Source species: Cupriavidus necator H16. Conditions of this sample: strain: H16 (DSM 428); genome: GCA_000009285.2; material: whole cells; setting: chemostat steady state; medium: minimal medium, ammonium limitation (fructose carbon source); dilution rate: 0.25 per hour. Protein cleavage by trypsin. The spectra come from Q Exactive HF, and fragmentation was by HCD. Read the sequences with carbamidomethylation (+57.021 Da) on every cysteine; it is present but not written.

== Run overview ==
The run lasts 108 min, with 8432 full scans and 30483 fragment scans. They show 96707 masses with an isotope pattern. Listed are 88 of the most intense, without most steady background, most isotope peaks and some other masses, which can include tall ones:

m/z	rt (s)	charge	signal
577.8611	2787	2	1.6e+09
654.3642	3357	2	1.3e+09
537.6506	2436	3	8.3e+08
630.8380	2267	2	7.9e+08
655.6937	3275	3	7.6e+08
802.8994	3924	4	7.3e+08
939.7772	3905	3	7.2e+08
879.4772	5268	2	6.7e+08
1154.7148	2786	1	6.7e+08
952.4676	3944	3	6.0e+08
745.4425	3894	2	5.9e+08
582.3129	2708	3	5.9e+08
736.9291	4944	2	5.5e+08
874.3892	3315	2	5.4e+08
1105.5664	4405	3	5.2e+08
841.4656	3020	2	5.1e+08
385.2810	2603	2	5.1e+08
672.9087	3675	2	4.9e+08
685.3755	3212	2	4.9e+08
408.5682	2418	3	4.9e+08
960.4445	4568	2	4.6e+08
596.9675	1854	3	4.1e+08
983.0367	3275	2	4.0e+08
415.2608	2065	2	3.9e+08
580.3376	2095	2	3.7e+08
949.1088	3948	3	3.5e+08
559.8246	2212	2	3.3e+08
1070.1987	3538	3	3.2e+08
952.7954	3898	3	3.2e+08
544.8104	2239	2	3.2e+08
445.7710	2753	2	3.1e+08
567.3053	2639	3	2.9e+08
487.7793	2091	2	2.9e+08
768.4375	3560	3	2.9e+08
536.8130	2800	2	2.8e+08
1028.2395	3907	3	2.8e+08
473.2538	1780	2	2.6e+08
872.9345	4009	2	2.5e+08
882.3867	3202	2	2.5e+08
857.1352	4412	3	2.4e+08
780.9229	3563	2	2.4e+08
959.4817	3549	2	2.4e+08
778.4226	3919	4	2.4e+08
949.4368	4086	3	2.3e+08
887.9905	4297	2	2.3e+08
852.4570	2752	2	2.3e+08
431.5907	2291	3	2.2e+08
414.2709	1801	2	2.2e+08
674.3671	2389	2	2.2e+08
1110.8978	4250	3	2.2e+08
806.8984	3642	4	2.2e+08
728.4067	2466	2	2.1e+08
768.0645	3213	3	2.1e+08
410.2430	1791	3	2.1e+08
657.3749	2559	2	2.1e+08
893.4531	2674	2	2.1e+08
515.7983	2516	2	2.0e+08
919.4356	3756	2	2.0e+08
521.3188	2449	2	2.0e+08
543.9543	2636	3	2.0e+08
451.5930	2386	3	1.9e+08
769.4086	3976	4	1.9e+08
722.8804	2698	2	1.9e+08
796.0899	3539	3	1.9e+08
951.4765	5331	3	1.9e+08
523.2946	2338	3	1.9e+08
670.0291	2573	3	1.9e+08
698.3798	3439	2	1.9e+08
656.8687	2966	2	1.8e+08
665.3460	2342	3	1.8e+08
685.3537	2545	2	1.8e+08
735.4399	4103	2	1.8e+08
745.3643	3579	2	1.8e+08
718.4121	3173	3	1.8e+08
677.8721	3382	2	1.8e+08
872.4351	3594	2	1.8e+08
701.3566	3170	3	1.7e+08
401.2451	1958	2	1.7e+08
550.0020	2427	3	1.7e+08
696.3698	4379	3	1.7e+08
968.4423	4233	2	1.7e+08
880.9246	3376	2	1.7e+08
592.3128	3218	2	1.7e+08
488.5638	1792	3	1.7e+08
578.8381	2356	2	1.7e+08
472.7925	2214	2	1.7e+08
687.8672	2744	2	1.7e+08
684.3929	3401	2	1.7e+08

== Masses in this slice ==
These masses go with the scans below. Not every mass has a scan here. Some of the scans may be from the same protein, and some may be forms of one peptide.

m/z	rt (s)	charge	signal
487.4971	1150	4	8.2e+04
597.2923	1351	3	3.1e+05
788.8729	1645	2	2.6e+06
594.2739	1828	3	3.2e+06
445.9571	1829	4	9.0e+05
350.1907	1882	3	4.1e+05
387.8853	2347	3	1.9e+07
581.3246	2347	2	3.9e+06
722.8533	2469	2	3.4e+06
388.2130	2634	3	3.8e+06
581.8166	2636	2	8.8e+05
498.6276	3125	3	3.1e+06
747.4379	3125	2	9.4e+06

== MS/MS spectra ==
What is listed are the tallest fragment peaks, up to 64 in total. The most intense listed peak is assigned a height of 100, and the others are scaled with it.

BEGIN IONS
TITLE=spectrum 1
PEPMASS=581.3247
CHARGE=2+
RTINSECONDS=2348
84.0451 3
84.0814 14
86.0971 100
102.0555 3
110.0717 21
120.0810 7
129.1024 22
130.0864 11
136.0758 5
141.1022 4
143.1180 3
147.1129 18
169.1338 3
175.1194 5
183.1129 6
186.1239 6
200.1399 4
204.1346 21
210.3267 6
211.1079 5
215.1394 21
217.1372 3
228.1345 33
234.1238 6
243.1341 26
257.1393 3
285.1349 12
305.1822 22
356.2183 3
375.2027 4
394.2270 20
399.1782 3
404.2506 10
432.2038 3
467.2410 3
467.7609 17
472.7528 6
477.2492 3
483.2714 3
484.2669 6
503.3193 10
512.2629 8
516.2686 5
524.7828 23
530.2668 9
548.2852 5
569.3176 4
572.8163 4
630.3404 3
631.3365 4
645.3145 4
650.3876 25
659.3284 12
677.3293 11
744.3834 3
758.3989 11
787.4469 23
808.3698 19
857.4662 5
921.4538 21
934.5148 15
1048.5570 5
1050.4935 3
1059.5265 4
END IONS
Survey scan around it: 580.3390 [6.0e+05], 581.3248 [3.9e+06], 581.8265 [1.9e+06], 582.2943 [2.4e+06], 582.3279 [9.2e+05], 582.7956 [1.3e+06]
Potential peptides:
1. INFHFVVTGK 0.99
Peaks accounted for: y1 147.1129; y2 204.1346; y3 305.1822; y4 404.2506; y5 503.3193; y6 650.3876; y7 787.4469; y7++ 394.2270; y8 934.5148; y8++ 467.7609; y9 1048.5570; y9++ 524.7828; b2 228.1345; b3 375.2027; b4 512.2629; b5 659.3284; b6 758.3989; b7 857.4662; y1-H2O 129.1024; y1-NH3 130.0864; y2-H2O 186.1239; y9-NH3++ 516.2686; b2-NH3 211.1079; a2 200.1399; a4 484.2669; a5 631.3365; parent-NH3++ 572.8163; int. FH-CO 257.1393; int. FH 285.1349; int. NFH 399.1782; int. FHF 432.2038; int. HFVV 483.2714; K-NH3 immonium 84.0814; L/I immonium 86.0971; H immonium 110.0717; F immonium 120.0810
Likely interfering peptide: LEIMEACGIK/2 at m/z 582.29, with b2 243.1341; b3 356.2183; y4 477.2492; y5 548.2852; y6 677.3293; y7 808.3698; y8 921.4538; y9 1050.4935

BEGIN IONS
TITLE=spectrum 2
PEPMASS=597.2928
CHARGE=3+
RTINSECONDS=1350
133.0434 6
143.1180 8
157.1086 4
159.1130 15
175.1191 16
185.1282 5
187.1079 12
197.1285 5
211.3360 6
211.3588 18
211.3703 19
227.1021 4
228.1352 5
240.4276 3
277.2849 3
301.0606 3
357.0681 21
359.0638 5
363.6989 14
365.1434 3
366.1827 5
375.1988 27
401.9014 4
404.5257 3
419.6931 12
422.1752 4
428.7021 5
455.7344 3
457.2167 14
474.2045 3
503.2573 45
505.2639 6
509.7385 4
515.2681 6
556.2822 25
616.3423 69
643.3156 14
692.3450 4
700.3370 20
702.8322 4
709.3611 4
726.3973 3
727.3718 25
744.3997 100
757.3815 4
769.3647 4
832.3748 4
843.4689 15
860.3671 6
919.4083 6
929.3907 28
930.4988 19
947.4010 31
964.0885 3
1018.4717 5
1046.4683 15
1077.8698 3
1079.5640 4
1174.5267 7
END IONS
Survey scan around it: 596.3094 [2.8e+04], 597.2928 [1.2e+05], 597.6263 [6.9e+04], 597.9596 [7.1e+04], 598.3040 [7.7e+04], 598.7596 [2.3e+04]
Potential peptides:
1. GRQDVSGCSVQLQAER 0.99
Peaks accounted for: y1 175.1191; y3 375.1988; y4 503.2573; y5 616.3423; y6 744.3997; y7 843.4689; y8 930.4988; b4 457.2167; b5 556.2822; b6 643.3156; b7 700.3370; b8 860.3671; b9 947.4010; b9++ 474.2045; b10 1046.4683; b11 1174.5267; y1-H2O 157.1086; y6-NH3 727.3718; y6-H2O++ 363.6989; b8-NH3++ 422.1752; b9-H2O 929.3907; a8 832.3748; a9 919.4083; a10 1018.4717; int. VS-CO 159.1130; int. VS 187.1079; int. VQ 228.1352; C(cam) immonium 133.0434

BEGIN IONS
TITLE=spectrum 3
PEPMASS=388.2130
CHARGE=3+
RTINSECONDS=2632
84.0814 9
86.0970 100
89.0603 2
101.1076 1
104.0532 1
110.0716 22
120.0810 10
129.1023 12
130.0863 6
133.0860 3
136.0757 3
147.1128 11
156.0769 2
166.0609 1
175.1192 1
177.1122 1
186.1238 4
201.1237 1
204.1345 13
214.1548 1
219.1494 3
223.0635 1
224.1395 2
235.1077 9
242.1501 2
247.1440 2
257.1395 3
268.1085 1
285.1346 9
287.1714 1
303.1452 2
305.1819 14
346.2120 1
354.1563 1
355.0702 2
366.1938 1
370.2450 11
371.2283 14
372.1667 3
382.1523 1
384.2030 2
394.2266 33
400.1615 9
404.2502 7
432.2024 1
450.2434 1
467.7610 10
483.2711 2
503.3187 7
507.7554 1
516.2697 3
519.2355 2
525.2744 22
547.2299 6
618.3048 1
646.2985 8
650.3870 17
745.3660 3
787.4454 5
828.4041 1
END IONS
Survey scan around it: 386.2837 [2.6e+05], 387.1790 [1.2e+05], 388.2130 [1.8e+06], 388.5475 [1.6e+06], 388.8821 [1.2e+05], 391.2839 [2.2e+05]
Against scan 1, the neutral mass is about 0.98 Da heavier. Recurring here: scan 1's y2, y3, y4, y5, y6, y7, y7++ and y8++. Shifted by that mass, divided by the ion's charge: that scan's y9++ to 525.2744.
Potential peptides:
1. IN[Deamidated]FHFVVTGK 0.99
Peaks accounted for: y1 147.1128; y2 204.1345; y3 305.1819; y4 404.2502; y5 503.3187; y6 650.3870; y7 787.4454; y7++ 394.2266; y8++ 467.7610; y9++ 525.2744; y1-H2O 129.1023; y1-NH3 130.0863; y2-H2O 186.1238; y3-H2O 287.1714; y9-H2O++ 516.2697; a2 201.1237; int. FV-CO 219.1494; int. FV 247.1440; int. FH-CO 257.1395; int. FH 285.1346; int. FVV 346.2120; int. HFV 384.2030; int. N[Deamidated]FH 400.1615; int. FHF 432.2024; int. HFVV 483.2711; int. N[Deamidated]FHF 547.2299; K-NH3 immonium 84.0814; L/I immonium 86.0970; K immonium 101.1076; H immonium 110.0716; F immonium 120.0810

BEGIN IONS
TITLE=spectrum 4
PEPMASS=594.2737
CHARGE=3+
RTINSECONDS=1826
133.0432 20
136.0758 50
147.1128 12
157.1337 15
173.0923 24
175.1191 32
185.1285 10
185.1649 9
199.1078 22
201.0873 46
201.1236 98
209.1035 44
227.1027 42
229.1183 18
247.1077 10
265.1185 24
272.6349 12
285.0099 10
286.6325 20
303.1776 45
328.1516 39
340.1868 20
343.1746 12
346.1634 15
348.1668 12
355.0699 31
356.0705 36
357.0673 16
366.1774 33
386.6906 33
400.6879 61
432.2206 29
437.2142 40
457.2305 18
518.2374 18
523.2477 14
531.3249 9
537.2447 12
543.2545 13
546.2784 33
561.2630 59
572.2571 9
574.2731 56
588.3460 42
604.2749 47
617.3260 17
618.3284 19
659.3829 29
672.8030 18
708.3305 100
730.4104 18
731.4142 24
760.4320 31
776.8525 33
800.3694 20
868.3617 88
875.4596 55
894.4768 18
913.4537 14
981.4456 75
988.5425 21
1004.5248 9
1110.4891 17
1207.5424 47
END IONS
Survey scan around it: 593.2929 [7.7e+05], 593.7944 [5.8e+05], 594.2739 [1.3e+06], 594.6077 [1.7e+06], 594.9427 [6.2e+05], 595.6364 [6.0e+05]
Potential peptides:
1. DIHAHPELCFEEQR 0.99
Peaks accounted for: y1 175.1191; y2 303.1776; y3 432.2206; y4 561.2630; y5 708.3305; y6 868.3617; y7 981.4456; y8 1110.4891; y9 1207.5424; y9++ 604.2749; y10++ 672.8030; y12++ 776.8525; y12+++ 518.2374; b2 229.1183; b3 366.1774; b4 437.2142; b5 574.2731; b7 800.3694; b7++ 400.6879; b8 913.4537; b8++ 457.2305; b9++ 537.2447; y4-H2O 543.2545; b3-H2O 348.1668; a2 201.1236; a5 546.2784; int. PE-CO 199.1078; int. HA 209.1035; int. PE 227.1027; int. PEL 340.1868; int. HAH 346.1634; C(cam) immonium 133.0432

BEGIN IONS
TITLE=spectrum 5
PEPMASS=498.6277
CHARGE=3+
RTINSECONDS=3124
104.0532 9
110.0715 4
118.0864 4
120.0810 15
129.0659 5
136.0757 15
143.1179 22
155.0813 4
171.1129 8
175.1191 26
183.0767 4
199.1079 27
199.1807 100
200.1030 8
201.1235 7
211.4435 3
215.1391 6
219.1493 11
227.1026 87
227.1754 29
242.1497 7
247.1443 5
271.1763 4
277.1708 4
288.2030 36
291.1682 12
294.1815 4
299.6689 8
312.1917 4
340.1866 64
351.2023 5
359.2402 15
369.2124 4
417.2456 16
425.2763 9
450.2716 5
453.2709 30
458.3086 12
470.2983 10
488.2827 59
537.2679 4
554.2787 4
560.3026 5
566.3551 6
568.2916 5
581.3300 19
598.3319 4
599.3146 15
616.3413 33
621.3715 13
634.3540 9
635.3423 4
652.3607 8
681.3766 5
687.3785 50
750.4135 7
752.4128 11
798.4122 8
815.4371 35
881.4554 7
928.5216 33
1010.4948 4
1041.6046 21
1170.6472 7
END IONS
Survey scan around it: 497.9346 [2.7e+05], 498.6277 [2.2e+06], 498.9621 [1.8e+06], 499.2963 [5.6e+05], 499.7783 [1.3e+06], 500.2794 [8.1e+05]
Potential peptides:
1. LIPEILQAQAEIR 0.99
Peaks accounted for: y1 175.1191; y2 288.2030; y3 417.2456; y4 488.2827; y5 616.3413; y6 687.3785; y7 815.4371; y8 928.5216; y9 1041.6046; y10 1170.6472; y11++ 634.3540; b2 227.1754; b4 453.2709; b5 566.3551; y2-NH3 271.1763; y5-H2O 598.3319; y5-NH3 599.3146; y5-H2O++ 299.6689; y7-NH3 798.4122; a2 199.1807; a4 425.2763; int. PE-CO 199.1079; int. QA 200.1030; int. PE 227.1026; int. LQ 242.1497; int. IPE 340.1866; int. PEILQ 581.3300

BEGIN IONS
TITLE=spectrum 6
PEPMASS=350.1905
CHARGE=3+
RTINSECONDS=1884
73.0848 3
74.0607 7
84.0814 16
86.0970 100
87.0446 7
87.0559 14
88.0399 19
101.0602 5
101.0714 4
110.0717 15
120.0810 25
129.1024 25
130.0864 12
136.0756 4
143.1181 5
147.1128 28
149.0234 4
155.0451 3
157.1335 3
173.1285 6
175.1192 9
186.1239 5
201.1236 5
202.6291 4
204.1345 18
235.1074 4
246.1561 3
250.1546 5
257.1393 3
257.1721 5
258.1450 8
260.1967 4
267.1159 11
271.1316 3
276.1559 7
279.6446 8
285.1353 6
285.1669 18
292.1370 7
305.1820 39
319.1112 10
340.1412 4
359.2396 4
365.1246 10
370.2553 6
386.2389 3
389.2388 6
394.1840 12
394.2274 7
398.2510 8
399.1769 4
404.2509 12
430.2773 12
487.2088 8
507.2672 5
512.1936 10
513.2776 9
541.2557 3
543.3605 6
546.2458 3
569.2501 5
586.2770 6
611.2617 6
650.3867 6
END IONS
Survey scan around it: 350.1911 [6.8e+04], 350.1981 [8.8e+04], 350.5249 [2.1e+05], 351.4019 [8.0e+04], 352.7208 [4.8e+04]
Against scan 1, the neutral mass is about 113.09 Da lighter. Recurring here: scan 1's y1, y2, y3, y4, y6 and y7++. Shifted by that mass: that scan's b4 to 399.1769 (b3 here), b5 to 546.2458 (b4 here).
Potential peptides:
1. NFHFVVTGK 0.99
Peaks accounted for: y1 147.1128; y1++ 74.0607; y2 204.1345; y3 305.1820; y4 404.2509; y4++ 202.6291; y6 650.3867; y7++ 394.2274; b3 399.1769; b4 546.2458; y1-H2O 129.1024; y1-NH3 130.0864; y2-H2O 186.1239; y4-H2O 386.2389; a1 87.0559; int. VTG 258.1450; K-NH3 immonium 84.0814; H immonium 110.0717; F immonium 120.0810

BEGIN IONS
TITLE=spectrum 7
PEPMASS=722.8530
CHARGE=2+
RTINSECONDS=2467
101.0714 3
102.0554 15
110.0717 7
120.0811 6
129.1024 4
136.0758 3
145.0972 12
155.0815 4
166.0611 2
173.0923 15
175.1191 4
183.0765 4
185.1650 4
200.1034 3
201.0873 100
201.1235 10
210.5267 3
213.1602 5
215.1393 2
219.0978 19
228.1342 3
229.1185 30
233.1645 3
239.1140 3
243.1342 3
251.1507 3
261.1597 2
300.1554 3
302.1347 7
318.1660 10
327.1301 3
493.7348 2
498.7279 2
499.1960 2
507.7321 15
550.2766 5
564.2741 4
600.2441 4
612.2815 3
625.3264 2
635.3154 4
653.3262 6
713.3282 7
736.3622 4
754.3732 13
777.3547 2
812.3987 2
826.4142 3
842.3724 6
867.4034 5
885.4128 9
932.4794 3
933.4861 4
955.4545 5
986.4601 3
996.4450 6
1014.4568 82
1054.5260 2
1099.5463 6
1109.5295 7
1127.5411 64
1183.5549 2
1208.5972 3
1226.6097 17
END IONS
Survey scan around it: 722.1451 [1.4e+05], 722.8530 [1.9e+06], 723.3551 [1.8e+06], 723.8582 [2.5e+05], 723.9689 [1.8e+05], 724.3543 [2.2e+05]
Potential peptides:
1. TAEITHTMEIVEA 0.99
Peaks accounted for: y2 219.0978; y3 318.1660; b2 173.0923; b3 302.1347; b6 653.3262; b7 754.3732; b8 885.4128; b9 1014.4568; b9++ 507.7321; b10 1127.5411; b10++ 564.2741; b11 1226.6097; y2-H2O 201.0873; y3-H2O 300.1554; b2-H2O 155.0815; b6-H2O 635.3154; b7-H2O 736.3622; b8-H2O 867.4034; b9-H2O 996.4450; b9-H2O++ 498.7279; b10-H2O 1109.5295; b11-H2O 1208.5972; a2 145.0972; a6 625.3264; a9 986.4601; a10 1099.5463; int. IV-CO 185.1650; int. VE-CO 201.1235; int. IV 213.1602; int. IT 215.1393; int. VE 229.1185; int. TH 239.1140; int. EI 243.1342; int. HTME 499.1960; E immonium 102.0554; H immonium 110.0717

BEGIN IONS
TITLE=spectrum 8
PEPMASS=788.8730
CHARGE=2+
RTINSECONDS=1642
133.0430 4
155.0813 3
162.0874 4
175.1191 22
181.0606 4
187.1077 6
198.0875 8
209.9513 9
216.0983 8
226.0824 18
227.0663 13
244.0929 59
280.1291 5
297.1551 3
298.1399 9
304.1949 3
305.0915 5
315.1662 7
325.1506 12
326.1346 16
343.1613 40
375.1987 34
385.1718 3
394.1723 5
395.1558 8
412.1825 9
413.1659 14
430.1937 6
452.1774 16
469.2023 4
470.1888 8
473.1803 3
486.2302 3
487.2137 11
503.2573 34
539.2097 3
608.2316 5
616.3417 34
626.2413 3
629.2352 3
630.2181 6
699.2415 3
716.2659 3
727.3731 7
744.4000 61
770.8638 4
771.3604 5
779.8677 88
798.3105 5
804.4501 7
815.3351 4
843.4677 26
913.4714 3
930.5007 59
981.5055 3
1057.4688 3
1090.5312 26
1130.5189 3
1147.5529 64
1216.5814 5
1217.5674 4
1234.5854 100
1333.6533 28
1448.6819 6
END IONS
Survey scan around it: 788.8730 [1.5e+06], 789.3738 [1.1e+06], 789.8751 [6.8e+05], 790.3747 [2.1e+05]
Compared with scan 2, this peptide measures about 213.13 Da lighter. The peaks in common include scan 2's y1, y3, y4, y5, y6, y7 and y8. Shifted by that mass: that scan's b4 to 244.0929 (b2 here), b5 to 343.1613 (b3 here), b6 to 430.1937 (b4 here), b7 to 487.2137 (b5 here).
Potential peptides:
1. QDVSGCSVQLQAER 0.99
Peaks accounted for: y1 175.1191; y3 375.1987; y4 503.2573; y5 616.3417; y6 744.4000; y7 843.4677; y8 930.5007; y9 1090.5312; y10 1147.5529; y11 1234.5854; y12 1333.6533; y13 1448.6819; b2 244.0929; b3 343.1613; b4 430.1937; b5 487.2137; y4-NH3 486.2302; y6-NH3 727.3731; y8-NH3 913.4714; y10-NH3 1130.5189; y11-H2O 1216.5814; y11-NH3 1217.5674; b2-H2O 226.0824; b2-NH3 227.0663; b3-H2O 325.1506; b3-NH3 326.1346; b4-H2O 412.1825; b4-NH3 413.1659; b5-H2O 469.2023; b5-NH3 470.1888; b6-H2O 629.2352; b6-NH3 630.2181; b7-H2O 716.2659; b8-H2O 815.3351; b10-NH3 1057.4688; a2 216.0983; a3 315.1662; parent-H2O++ 779.8677; int. VS 187.1077; int. SGC 305.0915; C(cam) immonium 133.0430

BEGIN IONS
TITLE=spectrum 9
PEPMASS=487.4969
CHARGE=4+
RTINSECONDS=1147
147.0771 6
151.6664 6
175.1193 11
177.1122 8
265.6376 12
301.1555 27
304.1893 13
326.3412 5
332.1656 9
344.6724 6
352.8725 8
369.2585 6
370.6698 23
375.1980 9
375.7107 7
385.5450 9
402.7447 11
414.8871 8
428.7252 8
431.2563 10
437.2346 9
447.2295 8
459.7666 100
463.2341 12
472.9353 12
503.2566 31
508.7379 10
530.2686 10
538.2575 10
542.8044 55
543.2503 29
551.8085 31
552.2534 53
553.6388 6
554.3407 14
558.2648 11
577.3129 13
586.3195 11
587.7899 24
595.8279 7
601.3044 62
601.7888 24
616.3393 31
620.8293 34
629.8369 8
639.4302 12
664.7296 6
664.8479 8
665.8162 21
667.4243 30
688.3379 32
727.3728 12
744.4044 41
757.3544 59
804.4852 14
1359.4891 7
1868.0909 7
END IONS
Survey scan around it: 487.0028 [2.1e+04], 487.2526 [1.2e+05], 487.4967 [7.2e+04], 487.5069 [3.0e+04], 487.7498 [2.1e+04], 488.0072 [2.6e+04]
Potential peptides:
1. RGRQDVSGCSVQLQAER isolated at M+1 0.99
Peaks accounted for: y1 175.1193; y3 375.1980; y4 503.2566; y5 616.3393; y6 744.4044; b8++ 428.7252; b9++ 508.7379; b10++ 552.2534; b11++ 601.7888; b12++ 665.8162; y6-NH3 727.3728; b10-H2O++ 543.2503

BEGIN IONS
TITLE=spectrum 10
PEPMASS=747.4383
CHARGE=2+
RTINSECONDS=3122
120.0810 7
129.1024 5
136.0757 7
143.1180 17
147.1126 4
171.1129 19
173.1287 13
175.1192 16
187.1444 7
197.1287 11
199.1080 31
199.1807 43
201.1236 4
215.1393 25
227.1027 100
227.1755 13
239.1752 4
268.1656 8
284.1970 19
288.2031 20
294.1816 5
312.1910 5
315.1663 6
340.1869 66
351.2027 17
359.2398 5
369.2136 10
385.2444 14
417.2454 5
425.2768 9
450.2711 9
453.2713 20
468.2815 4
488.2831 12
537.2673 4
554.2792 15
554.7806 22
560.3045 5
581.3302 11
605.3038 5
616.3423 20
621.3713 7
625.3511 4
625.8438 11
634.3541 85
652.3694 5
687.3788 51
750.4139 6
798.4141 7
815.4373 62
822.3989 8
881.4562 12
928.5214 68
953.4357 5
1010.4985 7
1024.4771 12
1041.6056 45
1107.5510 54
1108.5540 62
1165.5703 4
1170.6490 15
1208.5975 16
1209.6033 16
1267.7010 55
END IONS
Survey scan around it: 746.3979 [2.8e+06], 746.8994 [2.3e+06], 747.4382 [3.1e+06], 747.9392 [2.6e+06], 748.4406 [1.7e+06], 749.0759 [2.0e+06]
The same neutral mass as scan 5, at another charge and at about the same time. Shared peaks include that scan's y4, y5, y6, y7, y8, y9, y10 and y11++.
Potential peptides:
1. LIPEILQAQAEIR 0.99
Peaks accounted for: y1 175.1192; y2 288.2031; y3 417.2454; y4 488.2831; y5 616.3423; y6 687.3788; y7 815.4373; y8 928.5214; y9 1041.6056; y10 1170.6490; y11 1267.7010; y11++ 634.3541; b2 227.1755; b4 453.2713; y7-NH3 798.4141; y11-H2O++ 625.3511; y11-NH3++ 625.8438; a2 199.1807; a4 425.2768; int. PE-CO 199.1080; int. PE 227.1027; int. IPE 340.1869; int. PEILQ 581.3302; int. PEILQA 652.3694
Likely interfering peptide: GIITPEMEYVALR/2 at m/z 746.40, with b2 171.1129; b3 284.1970; y3 359.2398; b4 385.2444; y5 621.3713; y6 750.4139; y7 881.4562; y8 1010.4985; y9 1107.5510; y10 1208.5975

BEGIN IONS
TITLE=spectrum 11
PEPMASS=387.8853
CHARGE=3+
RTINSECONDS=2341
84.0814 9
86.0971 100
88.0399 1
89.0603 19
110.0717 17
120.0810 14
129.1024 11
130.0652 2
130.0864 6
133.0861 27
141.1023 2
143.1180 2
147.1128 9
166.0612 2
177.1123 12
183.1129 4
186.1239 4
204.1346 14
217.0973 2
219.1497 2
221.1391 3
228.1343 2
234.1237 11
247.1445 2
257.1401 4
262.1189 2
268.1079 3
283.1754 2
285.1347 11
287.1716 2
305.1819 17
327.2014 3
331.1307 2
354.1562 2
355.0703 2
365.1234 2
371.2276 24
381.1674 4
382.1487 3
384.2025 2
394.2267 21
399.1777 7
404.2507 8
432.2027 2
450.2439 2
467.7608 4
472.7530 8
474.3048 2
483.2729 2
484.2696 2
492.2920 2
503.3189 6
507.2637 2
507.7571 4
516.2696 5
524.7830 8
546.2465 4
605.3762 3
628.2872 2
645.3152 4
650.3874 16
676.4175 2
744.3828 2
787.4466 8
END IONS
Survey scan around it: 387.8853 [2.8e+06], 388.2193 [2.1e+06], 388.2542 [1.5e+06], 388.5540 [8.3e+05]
Same neutral mass as scan 1, at another charge and at about the same time. Recurring here: that scan's y3, y4, y5, y6, y7, y7++, y8++ and y9++.
Potential peptides:
1. INFHFVVTGK 0.99
Peaks accounted for: y1 147.1128; y2 204.1346; y3 305.1819; y4 404.2507; y5 503.3189; y6 650.3874; y7 787.4466; y7++ 394.2267; y8++ 467.7608; y9++ 524.7830; b2 228.1343; y1-H2O 129.1024; y1-NH3 130.0864; y2-H2O 186.1239; y3-H2O 287.1716; y9-NH3++ 516.2696; int. FV-CO 219.1497; int. NF-CO 234.1237; int. FV 247.1445; int. FH-CO 257.1401; int. NF 262.1189; int. FH 285.1347; int. HFV 384.2025; int. NFH 399.1777; int. FHF 432.2027; int. HFVV 483.2729; int. NFHF 546.2465; K-NH3 immonium 84.0814; L/I immonium 86.0971; H immonium 110.0717; F immonium 120.0810

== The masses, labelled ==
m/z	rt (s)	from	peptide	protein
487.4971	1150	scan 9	RGRQDVSGCSVQLQAER isolated at M+1	OsmC family protein (Q0KEE0)
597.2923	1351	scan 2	GRQDVSGCSVQLQAER	OsmC family protein (Q0KEE0)
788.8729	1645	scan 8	QDVSGCSVQLQAER	OsmC family protein (Q0KEE0)
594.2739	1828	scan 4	DIHAHPELCFEEQR	hipO
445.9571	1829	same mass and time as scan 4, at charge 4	DIHAHPELCFEEQR	hipO
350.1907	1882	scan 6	NFHFVVTGK	OsmC family protein (Q0KEE0)
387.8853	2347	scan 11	INFHFVVTGK	OsmC family protein (Q0KEE0)
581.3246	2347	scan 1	INFHFVVTGK	OsmC family protein (Q0KEE0)
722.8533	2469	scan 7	TAEITHTMEIVEA	OsmC family protein (Q0KEE0)
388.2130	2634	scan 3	IN[Deamidated]FHFVVTGK	OsmC family protein (Q0KEE0)
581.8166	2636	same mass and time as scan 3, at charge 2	IN[Deamidated]FHFVVTGK	OsmC family protein (Q0KEE0)
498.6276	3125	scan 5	LIPEILQAQAEIR	hipO
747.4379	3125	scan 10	LIPEILQAQAEIR	hipO

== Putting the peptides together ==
- Scans 1, 2, 3, 6, 7, 8, 9 and 11: 6 peptides of OsmC family protein (H16_A0481, Q0KEE0). These scans cover residues 64-80, 91-100 and 128-140 of its 140 residues.
- Scans 4, 5 and 10: 2 peptides of Amidohydrolase (hipO, Q0K6J8). These scans cover residues 3-15 and 20-33 of its 397 residues.